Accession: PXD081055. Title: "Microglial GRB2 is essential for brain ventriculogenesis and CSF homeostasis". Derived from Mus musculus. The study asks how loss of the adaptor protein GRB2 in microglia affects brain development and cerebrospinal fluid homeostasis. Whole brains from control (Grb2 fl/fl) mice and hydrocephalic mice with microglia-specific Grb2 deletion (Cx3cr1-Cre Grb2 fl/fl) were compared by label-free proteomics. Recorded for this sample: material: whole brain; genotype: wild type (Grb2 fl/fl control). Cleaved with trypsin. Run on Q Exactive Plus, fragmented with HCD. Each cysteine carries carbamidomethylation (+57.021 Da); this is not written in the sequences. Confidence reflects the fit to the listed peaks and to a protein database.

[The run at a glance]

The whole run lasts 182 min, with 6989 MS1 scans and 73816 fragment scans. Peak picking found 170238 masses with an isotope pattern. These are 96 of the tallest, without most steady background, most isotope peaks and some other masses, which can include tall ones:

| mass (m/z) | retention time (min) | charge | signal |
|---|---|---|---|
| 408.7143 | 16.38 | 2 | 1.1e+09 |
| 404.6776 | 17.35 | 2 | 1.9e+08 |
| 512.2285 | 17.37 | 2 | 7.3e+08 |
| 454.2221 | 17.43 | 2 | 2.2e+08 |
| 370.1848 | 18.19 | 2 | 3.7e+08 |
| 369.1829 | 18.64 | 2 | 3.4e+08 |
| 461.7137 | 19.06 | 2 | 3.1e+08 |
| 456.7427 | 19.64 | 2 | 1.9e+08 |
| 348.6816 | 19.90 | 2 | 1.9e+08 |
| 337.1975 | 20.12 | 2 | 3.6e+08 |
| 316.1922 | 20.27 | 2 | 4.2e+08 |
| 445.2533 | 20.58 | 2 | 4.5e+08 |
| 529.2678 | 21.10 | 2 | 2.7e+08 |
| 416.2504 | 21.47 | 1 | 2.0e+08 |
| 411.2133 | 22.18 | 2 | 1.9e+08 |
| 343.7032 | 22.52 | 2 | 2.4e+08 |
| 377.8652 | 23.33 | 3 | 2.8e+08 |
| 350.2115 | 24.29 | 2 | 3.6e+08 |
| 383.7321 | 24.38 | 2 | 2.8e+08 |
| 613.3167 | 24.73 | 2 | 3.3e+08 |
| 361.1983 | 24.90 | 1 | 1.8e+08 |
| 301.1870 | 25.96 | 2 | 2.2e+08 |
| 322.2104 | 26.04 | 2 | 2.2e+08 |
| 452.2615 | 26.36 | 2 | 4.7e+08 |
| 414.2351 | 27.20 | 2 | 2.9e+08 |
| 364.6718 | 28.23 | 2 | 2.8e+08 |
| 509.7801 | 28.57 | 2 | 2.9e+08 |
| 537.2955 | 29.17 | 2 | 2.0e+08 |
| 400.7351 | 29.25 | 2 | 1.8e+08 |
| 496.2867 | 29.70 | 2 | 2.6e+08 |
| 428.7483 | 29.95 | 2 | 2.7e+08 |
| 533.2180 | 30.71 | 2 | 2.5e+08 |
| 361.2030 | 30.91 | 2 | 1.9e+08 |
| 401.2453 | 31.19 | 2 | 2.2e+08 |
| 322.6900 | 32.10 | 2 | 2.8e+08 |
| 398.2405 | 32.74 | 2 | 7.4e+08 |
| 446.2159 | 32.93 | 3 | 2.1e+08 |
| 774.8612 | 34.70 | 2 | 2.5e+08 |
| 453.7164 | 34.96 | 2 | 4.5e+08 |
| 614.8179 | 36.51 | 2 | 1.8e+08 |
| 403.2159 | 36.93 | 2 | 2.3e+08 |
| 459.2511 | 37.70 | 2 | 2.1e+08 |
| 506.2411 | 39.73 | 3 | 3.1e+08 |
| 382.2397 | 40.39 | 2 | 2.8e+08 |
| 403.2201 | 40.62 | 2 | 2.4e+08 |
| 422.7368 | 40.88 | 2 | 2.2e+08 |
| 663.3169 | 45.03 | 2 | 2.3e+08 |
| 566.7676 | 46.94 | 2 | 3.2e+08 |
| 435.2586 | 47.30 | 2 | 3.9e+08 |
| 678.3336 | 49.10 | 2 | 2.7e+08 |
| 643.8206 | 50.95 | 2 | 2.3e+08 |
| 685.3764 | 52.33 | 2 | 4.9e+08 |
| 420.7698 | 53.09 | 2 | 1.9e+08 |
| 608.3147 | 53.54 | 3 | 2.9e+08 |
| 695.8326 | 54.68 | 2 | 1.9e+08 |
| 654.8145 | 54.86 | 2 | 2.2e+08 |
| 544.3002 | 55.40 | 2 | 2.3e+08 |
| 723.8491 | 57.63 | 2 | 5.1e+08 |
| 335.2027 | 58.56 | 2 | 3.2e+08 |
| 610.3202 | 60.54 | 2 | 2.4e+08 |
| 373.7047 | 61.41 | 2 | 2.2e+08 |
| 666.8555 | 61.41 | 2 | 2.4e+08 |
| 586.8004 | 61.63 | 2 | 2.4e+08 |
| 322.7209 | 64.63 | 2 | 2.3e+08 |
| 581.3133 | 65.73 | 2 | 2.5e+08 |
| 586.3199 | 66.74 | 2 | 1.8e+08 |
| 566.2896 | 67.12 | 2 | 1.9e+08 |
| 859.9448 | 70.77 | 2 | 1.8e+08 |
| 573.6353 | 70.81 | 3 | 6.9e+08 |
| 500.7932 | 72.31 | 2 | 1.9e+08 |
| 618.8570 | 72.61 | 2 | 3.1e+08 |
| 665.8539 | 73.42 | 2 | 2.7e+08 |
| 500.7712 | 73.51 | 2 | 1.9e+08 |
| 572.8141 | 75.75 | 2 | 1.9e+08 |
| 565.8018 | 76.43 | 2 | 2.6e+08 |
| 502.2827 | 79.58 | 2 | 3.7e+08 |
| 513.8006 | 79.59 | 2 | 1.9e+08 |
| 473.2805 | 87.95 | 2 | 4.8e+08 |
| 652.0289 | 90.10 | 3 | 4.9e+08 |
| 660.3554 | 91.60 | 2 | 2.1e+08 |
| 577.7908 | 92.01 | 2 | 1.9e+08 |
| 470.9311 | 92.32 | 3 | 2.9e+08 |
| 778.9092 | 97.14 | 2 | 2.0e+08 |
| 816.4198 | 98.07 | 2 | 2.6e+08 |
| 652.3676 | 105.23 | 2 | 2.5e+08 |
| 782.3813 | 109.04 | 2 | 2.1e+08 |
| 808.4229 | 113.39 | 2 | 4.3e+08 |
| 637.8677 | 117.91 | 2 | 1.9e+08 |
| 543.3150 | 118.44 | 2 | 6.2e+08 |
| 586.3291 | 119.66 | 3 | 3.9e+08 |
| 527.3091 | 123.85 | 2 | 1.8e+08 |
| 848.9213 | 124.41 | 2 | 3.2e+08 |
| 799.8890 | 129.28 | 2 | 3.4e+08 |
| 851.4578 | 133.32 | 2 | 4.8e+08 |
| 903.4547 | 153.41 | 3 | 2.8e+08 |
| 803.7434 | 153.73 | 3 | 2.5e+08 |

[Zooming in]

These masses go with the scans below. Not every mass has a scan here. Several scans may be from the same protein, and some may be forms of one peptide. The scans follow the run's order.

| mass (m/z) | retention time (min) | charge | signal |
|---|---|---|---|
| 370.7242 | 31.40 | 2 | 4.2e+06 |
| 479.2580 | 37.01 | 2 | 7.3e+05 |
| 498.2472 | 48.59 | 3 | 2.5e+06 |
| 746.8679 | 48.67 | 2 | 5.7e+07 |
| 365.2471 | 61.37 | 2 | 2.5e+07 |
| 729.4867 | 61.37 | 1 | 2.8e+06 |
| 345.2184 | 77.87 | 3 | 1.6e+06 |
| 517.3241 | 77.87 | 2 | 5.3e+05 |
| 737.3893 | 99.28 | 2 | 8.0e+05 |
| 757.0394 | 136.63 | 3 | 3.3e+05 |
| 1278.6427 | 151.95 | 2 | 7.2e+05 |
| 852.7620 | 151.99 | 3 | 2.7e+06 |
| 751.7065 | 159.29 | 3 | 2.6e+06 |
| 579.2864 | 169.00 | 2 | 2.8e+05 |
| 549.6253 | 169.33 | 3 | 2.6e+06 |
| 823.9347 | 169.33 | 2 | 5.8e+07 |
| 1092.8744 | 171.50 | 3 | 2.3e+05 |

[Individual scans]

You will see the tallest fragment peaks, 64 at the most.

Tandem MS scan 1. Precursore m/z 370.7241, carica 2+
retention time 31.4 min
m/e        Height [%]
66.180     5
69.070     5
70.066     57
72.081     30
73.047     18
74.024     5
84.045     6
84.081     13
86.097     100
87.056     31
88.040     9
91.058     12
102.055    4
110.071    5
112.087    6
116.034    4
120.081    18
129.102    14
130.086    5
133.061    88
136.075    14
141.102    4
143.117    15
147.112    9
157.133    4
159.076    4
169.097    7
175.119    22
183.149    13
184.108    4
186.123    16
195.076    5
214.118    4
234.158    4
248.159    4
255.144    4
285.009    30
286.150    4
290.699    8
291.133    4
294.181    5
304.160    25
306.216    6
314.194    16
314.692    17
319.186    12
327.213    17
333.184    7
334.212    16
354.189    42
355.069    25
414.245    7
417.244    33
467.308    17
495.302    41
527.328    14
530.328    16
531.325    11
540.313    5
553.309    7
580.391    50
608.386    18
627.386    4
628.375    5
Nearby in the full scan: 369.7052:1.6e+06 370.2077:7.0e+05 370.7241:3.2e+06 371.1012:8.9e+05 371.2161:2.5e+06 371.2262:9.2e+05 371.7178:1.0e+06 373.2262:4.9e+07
Interpretation: no confident match

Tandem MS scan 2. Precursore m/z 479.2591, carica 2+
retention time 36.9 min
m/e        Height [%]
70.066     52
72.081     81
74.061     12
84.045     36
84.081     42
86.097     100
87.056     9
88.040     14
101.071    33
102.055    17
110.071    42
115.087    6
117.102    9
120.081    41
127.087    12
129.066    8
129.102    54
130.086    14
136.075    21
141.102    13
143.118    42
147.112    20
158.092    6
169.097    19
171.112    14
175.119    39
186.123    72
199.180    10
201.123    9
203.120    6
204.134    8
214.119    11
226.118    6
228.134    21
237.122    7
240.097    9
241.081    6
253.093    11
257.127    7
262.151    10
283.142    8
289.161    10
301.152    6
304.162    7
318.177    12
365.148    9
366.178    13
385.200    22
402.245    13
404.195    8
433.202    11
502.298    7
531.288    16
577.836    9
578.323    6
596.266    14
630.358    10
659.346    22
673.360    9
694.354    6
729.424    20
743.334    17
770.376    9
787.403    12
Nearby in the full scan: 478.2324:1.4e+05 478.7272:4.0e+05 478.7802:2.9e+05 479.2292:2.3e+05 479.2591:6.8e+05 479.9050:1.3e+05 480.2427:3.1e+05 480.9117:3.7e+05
Interpretation: GLQQELNR
Estimated probability: 0.99
Protein: Phospholipase DDHD1 (Ddhd1, Q80YA3)
Identified fragments:
- imm E-H2O, 84.045
- imm L/I, 86.097
- imm N, 87.056
- imm Q, 101.071
- imm E, 102.055
- a2+, 143.118
- y1-NH3+, 158.092
- b2+, 171.112
- y1+, 175.119
- y2+, 289.161
- y6-H2O++, 385.200
- y3+, 402.245
- y4+, 531.288
- y5+, 659.346
- y6-NH3+, 770.376
- y6+, 787.403

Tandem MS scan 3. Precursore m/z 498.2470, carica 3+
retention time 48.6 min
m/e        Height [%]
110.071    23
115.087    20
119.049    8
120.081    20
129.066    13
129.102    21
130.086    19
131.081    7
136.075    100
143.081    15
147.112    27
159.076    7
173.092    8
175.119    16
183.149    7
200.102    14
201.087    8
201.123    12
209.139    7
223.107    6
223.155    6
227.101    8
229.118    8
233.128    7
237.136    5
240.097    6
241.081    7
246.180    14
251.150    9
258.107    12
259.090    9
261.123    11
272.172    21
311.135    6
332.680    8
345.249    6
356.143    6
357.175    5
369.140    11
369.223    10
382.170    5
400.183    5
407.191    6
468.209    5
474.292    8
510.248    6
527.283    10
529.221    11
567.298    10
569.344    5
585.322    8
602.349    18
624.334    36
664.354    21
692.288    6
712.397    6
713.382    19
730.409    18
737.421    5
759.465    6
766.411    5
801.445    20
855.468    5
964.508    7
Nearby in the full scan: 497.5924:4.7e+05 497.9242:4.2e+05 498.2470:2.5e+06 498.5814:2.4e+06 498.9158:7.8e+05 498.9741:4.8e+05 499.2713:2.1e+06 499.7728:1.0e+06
Interpretation: AAGAEEYAQQEVVK
Estimated probability: 0.99
Protein: 2',3'-cyclic-nucleotide 3'-phosphodiesterase (Cnp, P16330)
Identified fragments:
- a2+, 115.087
- internal AG, 129.066
- y1-H2O+, 129.102
- y1-NH3+, 130.086
- imm Y, 136.075
- b2+, 143.081
- y1+, 147.112
- internal AE-CO, 173.092
- b3+, 200.102
- internal AE, 201.087
- internal EV-CO, 201.123
- internal EV, 229.118
- internal QE-H2O, 240.097
- internal EE-H2O, 241.081
- y2+, 246.180
- internal QE, 258.107
- internal EE, 259.090
- y3+, 345.249
- internal QEV, 357.175
- b5-H2O+, 382.170
- b5+, 400.183
- y4+, 474.292
- b6+, 529.221
- y5-NH3+, 585.322
- y5+, 602.349
- b7+, 692.288
- y6-H2O+, 712.397
- y6-NH3+, 713.382
- y6+, 730.409
- y7+, 801.445
- y8+, 964.508

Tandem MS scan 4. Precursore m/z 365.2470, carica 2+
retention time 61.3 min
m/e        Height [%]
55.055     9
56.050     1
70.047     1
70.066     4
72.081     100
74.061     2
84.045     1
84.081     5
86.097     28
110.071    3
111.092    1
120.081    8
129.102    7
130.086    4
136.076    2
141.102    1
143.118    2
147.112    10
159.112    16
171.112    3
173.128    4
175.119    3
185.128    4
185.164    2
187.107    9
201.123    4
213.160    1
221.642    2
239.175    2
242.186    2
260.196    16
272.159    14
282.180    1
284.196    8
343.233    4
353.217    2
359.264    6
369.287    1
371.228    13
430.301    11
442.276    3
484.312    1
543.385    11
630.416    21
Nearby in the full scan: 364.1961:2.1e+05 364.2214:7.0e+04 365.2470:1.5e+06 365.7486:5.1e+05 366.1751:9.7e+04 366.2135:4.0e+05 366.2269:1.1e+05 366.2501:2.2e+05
Interpretation: VSIAVIK
Estimated probability: 0.99
Protein: Dual specificity mitogen-activated protein kinase kinase 1 (Map2k1, P31938)
Identified fragments:
- imm V, 72.081
- imm K-NH3, 84.081
- imm L/I, 86.097
- y1-H2O+, 129.102
- y1-NH3+, 130.086
- internal AV-CO, 143.118
- y1+, 147.112
- a2+, 159.112
- internal AV, 171.112
- internal SI-CO, 173.128
- internal IA, 185.128
- internal VI-CO, 185.164
- b2+, 187.107
- internal SI, 201.123
- internal VI, 213.160
- y2-H2O+, 242.186
- y2+, 260.196
- internal SIA, 272.159
- b3-H2O+, 282.180
- internal IAV, 284.196
- a4+, 343.233
- b4-H2O+, 353.217
- y3+, 359.264
- b4+, 371.228
- y4+, 430.301
- y5+, 543.385
- y6+, 630.416

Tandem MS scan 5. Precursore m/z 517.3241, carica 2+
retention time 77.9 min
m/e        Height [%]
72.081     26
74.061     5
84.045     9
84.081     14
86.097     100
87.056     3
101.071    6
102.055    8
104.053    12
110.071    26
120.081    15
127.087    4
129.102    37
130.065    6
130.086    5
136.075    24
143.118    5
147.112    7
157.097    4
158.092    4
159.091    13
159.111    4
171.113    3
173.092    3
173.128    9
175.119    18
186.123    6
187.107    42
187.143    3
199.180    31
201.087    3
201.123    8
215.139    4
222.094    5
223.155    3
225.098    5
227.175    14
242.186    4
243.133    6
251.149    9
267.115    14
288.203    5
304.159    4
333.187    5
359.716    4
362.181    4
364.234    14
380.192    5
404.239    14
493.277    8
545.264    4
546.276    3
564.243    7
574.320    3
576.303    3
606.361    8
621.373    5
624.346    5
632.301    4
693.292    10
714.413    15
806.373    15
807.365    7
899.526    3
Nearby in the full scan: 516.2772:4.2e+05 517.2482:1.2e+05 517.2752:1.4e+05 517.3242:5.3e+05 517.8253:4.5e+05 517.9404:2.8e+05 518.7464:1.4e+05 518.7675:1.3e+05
Interpretation: LIHLEIKPA
Estimated probability: 0.85
Alternatives: another sequence or form 0.15
Protein: Dual specificity mitogen-activated protein kinase kinase 1 (Map2k1, P31938) (or a close relative)
Identified fragments:
- imm E-H2O, 84.045
- imm K-NH3, 84.081
- imm L/I, 86.097
- imm E, 102.055
- imm H, 110.071
- y2+, 187.107
- a2+, 199.180
- b2+, 227.175
- internal HLE-H2O, 362.181
- b3+, 364.234
- internal HLE, 380.192
- y7++, 404.239
- internal IHLE, 493.277
- b5+, 606.361

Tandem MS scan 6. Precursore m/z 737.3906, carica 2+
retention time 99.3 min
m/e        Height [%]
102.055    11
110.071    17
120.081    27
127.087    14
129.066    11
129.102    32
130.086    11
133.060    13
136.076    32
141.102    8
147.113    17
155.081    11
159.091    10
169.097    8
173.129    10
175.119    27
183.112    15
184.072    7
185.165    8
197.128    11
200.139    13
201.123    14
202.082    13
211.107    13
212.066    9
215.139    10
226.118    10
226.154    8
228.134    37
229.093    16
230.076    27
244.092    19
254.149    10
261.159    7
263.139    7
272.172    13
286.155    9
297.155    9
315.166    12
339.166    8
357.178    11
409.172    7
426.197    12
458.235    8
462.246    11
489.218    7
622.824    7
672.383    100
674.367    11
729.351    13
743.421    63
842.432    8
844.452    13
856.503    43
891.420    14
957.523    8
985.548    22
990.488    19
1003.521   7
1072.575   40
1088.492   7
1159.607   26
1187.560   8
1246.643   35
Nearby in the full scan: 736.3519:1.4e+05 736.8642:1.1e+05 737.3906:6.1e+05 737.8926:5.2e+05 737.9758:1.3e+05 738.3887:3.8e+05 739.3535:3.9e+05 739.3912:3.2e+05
Interpretation: LNSSSELAPITWR
Estimated probability: 0.99
Protein: Glycine dehydrogenase (decarboxylating), mitochondrial (Gldc, Q91W43)
Identified fragments:
- imm E, 102.055
- internal AP-CO, 141.102
- imm W, 159.091
- internal AP, 169.097
- y1+, 175.119
- internal NS-H2O, 184.072
- internal IT-H2O, 197.128
- a2+, 200.139
- internal NS, 202.082
- b2-NH3+, 211.107
- internal IT, 215.139
- b2+, 228.134
- b3-H2O+, 297.155
- b3+, 315.166
- y3+, 462.246
- y5+, 672.383
- y6+, 743.421
- y7+, 856.503
- y8+, 985.548
- y9+, 1072.575
- y10+, 1159.607
- y11+, 1246.643

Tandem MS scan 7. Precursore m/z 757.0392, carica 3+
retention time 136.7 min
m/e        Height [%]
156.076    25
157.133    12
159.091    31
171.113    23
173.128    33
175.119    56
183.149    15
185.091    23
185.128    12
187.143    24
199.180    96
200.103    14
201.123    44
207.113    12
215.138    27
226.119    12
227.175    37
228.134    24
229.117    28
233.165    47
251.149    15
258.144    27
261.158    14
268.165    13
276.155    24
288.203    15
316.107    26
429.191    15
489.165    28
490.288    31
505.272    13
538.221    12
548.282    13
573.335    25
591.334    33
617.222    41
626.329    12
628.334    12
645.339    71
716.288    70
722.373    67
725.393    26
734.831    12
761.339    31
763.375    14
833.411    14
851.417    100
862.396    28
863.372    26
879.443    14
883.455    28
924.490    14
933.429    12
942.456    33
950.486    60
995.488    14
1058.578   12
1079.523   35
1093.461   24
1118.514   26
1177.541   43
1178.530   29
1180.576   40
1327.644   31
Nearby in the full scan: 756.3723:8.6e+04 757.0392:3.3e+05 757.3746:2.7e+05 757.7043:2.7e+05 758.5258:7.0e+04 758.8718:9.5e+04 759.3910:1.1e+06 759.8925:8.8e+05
Interpretation: LIPEM[Oxidation]DQVFTEVEMTTLEK
Estimated probability: 0.99
Protein: Hypoxia up-regulated protein 1 (Hyou1, Q9JKR6)
Identified fragments:
- a2+, 199.180
- b2+, 227.175
- y2-H2O+, 258.144
- y2+, 276.155
- internal PEM[Oxidation]D, 489.165
- y4+, 490.288
- y5+, 591.334
- internal PEM[Oxidation]DQ, 617.222
- internal PEM[Oxidation]DQV, 716.288
- y6+, 722.373
- y7-H2O+, 833.411
- y7+, 851.417
- b8+, 942.456
- y8+, 950.486
- y9+, 1079.523
- y10+, 1180.576
- y11+, 1327.644

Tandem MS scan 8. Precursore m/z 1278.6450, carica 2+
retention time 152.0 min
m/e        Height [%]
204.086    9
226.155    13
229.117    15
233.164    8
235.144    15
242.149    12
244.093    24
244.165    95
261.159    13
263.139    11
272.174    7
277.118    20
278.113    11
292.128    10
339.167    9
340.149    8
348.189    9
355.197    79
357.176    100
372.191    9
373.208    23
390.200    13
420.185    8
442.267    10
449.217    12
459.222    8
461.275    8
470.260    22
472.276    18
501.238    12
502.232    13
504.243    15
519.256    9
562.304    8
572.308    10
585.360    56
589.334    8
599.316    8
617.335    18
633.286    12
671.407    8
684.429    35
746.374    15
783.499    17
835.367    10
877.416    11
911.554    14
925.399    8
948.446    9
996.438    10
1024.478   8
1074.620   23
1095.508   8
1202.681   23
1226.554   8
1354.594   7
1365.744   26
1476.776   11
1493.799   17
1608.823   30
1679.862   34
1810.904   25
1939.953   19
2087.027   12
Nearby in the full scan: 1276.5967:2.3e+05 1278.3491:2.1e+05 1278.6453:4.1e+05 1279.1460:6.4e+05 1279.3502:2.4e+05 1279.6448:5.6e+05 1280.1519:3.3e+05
Interpretation: LDQLFEMADQYQYQVVLVEPK
Estimated probability: 0.90
Protein: 2',3'-cyclic-nucleotide 3'-phosphodiesterase (Cnp, P16330)
Identified fragments:
- y2-H2O+, 226.155
- b2+, 229.117
- internal LF-CO, 233.164
- internal QL, 242.149
- internal DQ, 244.093
- y2+, 244.165
- internal LF, 261.159
- internal FE, 277.118
- internal QY, 292.128
- b3-H2O+, 339.167
- b3-NH3+, 340.149
- y3-H2O+, 355.197
- b3+, 357.176
- internal LFE-H2O, 372.191
- y3+, 373.208
- internal LFE, 390.200
- internal QYQ, 420.185
- a4+, 442.267
- b4+, 470.260
- y4+, 472.276
- internal DQLF, 504.243
- internal QYQV, 519.256
- y5+, 585.360
- a5+, 589.334
- b5-H2O+, 599.316
- b5+, 617.335
- y6+, 684.429
- b6+, 746.374
- y7+, 783.499
- b7+, 877.416
- y8+, 911.554
- b8+, 948.446
- y9+, 1074.620
- y10+, 1202.681
- b11+, 1354.594
- y11+, 1365.744
- y12-NH3+, 1476.776
- y12+, 1493.799
- y13+, 1608.823
- y14+, 1679.862
- y15+, 1810.904
- y16+, 1939.953
- y17+, 2087.027

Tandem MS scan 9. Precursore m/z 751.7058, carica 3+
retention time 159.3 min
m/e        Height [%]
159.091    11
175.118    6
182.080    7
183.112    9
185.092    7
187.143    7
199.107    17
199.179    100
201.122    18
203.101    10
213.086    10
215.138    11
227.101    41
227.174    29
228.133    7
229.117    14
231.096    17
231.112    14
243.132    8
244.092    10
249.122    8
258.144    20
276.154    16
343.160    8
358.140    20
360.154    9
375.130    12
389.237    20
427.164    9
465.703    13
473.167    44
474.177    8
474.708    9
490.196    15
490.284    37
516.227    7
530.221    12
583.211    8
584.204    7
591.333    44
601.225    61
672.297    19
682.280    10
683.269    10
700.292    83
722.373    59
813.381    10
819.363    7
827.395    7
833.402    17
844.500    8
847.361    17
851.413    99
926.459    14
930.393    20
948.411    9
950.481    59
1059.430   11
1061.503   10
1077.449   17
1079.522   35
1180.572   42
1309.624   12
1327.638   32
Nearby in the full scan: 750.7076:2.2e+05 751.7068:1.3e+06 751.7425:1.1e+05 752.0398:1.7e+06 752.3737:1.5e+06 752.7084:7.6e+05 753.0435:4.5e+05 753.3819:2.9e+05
Relative to scan 7, the neutral mass is about 16.00 Da lighter. Recurring here: that scan's y4+, y5+, y6+, y7+, y8+, y9+, y10+ and y11+. Shifted by that mass: that scan's b8+ to 926.459.
Interpretation: LIPEMDQVFTEVEMTTLEK
Estimated probability: 0.99
Protein: Hypoxia up-regulated protein 1 (Hyou1, Q9JKR6)
Identified fragments:
- internal TT-H2O, 185.092
- internal TL-CO, 187.143
- internal PE-CO, 199.107
- a2+, 199.179
- internal EV-CO, 201.122
- internal TT, 203.101
- internal TE-H2O, 213.086
- internal TL, 215.138
- internal PE, 227.101
- b2+, 227.174
- internal QV, 228.133
- internal EV, 229.117
- internal TE, 231.096
- internal FT-H2O, 231.112
- internal LE, 243.132
- internal DQ, 244.092
- internal FT, 249.122
- y2-H2O+, 258.144
- y2+, 276.154
- internal DQV, 343.160
- internal PEM, 358.140
- internal MDQ, 375.130
- y3+, 389.237
- internal PEMD, 473.167
- y4+, 490.284
- y5+, 591.333
- internal PEMDQ, 601.225
- internal PEMDQV, 700.292
- y6+, 722.373
- b7+, 827.395
- y7-H2O+, 833.402
- y7+, 851.413
- b8+, 926.459
- y8+, 950.481
- y9-H2O+, 1061.503
- y9+, 1079.522
- y10+, 1180.572
- y11-H2O+, 1309.624
- y11+, 1327.638

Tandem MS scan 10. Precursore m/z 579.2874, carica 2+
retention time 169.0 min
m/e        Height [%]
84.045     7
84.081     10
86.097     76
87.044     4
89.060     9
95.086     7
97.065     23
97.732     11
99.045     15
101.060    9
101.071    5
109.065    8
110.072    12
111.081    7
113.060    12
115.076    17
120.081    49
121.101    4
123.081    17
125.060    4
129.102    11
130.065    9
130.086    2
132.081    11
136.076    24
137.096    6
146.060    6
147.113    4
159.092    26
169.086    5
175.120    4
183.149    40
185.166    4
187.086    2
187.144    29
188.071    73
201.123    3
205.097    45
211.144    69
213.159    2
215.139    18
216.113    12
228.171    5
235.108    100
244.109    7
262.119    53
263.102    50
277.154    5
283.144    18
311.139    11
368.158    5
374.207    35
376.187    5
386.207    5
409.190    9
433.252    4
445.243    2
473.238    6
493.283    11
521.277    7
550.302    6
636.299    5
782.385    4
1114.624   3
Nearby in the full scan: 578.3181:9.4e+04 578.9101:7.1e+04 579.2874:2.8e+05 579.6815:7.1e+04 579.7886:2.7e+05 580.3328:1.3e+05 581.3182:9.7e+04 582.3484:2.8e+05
Interpretation: DFLPLYFGW
Estimated probability: 0.99
Protein: 2',3'-cyclic-nucleotide 3'-phosphodiesterase (Cnp, P16330)
Identified fragments:
- imm L/I, 86.097
- imm F, 120.081
- imm Y, 136.076
- imm W, 159.092
- internal LP-CO, 183.149
- y1-H2O+, 187.086
- y1+, 205.097
- internal LP, 211.144
- a2+, 235.108
- y2-H2O+, 244.109
- y2+, 262.119
- b2+, 263.102
- internal LY, 277.154
- internal YF-CO, 283.144
- internal YF, 311.139
- internal YFG, 368.158
- internal PLY, 374.207
- b3+, 376.187
- y3+, 409.190
- a4+, 445.243
- b4+, 473.238
- internal PLYF, 521.277
- y6+, 782.385

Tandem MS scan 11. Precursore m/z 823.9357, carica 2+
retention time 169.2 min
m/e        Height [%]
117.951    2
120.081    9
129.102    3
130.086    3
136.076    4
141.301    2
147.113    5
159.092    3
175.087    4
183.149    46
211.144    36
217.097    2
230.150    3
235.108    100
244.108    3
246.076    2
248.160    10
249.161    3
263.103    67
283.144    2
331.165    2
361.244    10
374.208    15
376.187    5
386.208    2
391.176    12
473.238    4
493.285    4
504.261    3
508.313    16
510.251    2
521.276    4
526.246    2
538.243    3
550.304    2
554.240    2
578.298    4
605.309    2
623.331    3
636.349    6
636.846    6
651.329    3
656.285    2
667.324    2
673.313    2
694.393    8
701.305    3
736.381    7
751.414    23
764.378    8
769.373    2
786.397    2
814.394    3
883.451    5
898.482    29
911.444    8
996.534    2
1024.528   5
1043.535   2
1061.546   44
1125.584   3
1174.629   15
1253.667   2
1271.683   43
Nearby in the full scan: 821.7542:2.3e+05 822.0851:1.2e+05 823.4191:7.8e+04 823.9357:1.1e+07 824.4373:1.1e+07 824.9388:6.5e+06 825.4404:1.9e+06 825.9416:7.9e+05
Relative to scan 10, this peptide measures about 489.30 Da heavier. Shared peaks include scan 10's b2+, b3+ and b4+. Moved by the same mass: that scan's y1+ to 694.393 (y5+ here), y2+ to 751.414 (y6+ here), y3+ to 898.482 (y7+ here), y6+ to 1271.683 (y10+ here).
Interpretation: DFLPLYFGWFLTK
Estimated probability: 0.99
Protein: 2',3'-cyclic-nucleotide 3'-phosphodiesterase (Cnp, P16330)
Identified fragments:
- imm F, 120.081
- y1-H2O+, 129.102
- y1-NH3+, 130.086
- imm Y, 136.076
- y1+, 147.113
- imm W, 159.092
- internal LP-CO, 183.149
- internal LP, 211.144
- y2-H2O+, 230.150
- a2+, 235.108
- internal GW, 244.108
- y2+, 248.160
- b2+, 263.103
- y3+, 361.244
- internal PLY, 374.208
- b3+, 376.187
- internal FGW, 391.176
- b4+, 473.238
- internal GWFL, 504.261
- y4+, 508.313
- internal PLYF, 521.276
- internal FGWF, 538.243
- internal YFGW, 554.240
- internal PLYFG, 578.298
- y10++, 636.349
- y10++ iso1, 636.846
- y5+, 694.393
- y6+, 751.414
- internal PLYFGW, 764.378
- y7+, 898.482
- y8-H2O+, 1043.535
- y8+, 1061.546
- y9+, 1174.629
- y10-H2O+, 1253.667
- y10+, 1271.683

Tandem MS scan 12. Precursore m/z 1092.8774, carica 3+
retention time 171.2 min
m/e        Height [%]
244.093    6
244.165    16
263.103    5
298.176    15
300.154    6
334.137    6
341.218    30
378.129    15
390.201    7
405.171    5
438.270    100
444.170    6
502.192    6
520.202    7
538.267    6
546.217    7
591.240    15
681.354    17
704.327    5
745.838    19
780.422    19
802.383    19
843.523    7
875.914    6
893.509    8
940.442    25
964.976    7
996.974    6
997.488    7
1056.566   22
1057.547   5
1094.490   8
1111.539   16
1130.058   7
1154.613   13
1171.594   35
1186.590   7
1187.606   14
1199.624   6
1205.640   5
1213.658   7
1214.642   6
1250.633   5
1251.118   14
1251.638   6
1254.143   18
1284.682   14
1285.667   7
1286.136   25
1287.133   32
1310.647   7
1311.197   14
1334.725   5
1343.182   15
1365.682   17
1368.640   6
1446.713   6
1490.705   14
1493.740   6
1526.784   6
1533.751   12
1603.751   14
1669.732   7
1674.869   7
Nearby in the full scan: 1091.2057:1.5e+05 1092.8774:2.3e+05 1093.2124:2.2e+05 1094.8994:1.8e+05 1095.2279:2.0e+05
Interpretation: PLSSYGMDSRPPMAIFELLDYIVNEPPPK
Estimated probability: 0.99
Protein: Dual specificity mitogen-activated protein kinase kinase 1 (Map2k1, P31938)
Identified fragments:
- internal NE, 244.093
- y2+, 244.165
- b3+, 298.176
- y3+, 341.218
- internal IFE, 390.201
- y4+, 438.270
- y6+, 681.354
- b14++, 745.838
- y7+, 780.422
- b15++, 802.383
- b16++, 875.914
- y8+, 893.509
- b17++, 940.442
- b18++, 996.974
- y9+, 1056.566
- b10+, 1094.490
- y10+, 1171.594
- y11+, 1284.682
- y25++, 1446.713
- y27++, 1533.751
- b15+, 1603.751

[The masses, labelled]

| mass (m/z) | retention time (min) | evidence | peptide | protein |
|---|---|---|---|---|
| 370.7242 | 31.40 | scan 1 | unlabelled | - |
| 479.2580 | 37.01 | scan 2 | GLQQELNR | Ddhd1 |
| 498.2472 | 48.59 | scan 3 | AAGAEEYAQQEVVK | Cnp |
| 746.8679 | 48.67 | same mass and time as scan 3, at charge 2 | AAGAEEYAQQEVVK | Cnp |
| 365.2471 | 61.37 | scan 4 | VSIAVIK | Map2k1 |
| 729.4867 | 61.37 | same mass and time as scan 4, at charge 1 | VSIAVIK | Map2k1 |
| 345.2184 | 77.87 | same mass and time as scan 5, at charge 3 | LIHLEIKPA | Map2k1 (or a close relative) |
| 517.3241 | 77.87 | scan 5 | LIHLEIKPA | Map2k1 (or a close relative) |
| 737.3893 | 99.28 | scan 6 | LNSSSELAPITWR | Gldc |
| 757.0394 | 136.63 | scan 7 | LIPEM[Oxidation]DQVFTEVEMTTLEK | Hyou1 |
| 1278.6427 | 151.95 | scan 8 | LDQLFEMADQYQYQVVLVEPK | Cnp |
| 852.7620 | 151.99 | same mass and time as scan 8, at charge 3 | LDQLFEMADQYQYQVVLVEPK | Cnp |
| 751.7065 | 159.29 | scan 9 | LIPEMDQVFTEVEMTTLEK | Hyou1 |
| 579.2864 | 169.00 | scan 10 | DFLPLYFGW | Cnp |
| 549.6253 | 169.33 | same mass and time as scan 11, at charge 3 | DFLPLYFGWFLTK | Cnp |
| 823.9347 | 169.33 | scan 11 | DFLPLYFGWFLTK | Cnp |
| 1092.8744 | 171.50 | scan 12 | PLSSYGMDSRPPMAIFELLDYIVNEPPPK | Map2k1 |

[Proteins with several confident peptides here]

- Scans 3, 8, 10 and 11: 4 peptides of 2',3'-cyclic-nucleotide 3'-phosphodiesterase (Cnp, P16330). These scans cover residues 130-150, 183-195 and 261-274 of its 420 residues.
- Scans 4, 5 and 12: 3 peptides of Dual specificity mitogen-activated protein kinase kinase 1 (Map2k1, P31938). These scans cover residues 98-106, 169-175 and 296-324 of its 393 residues. 1 of the peptides could also come from a close relative.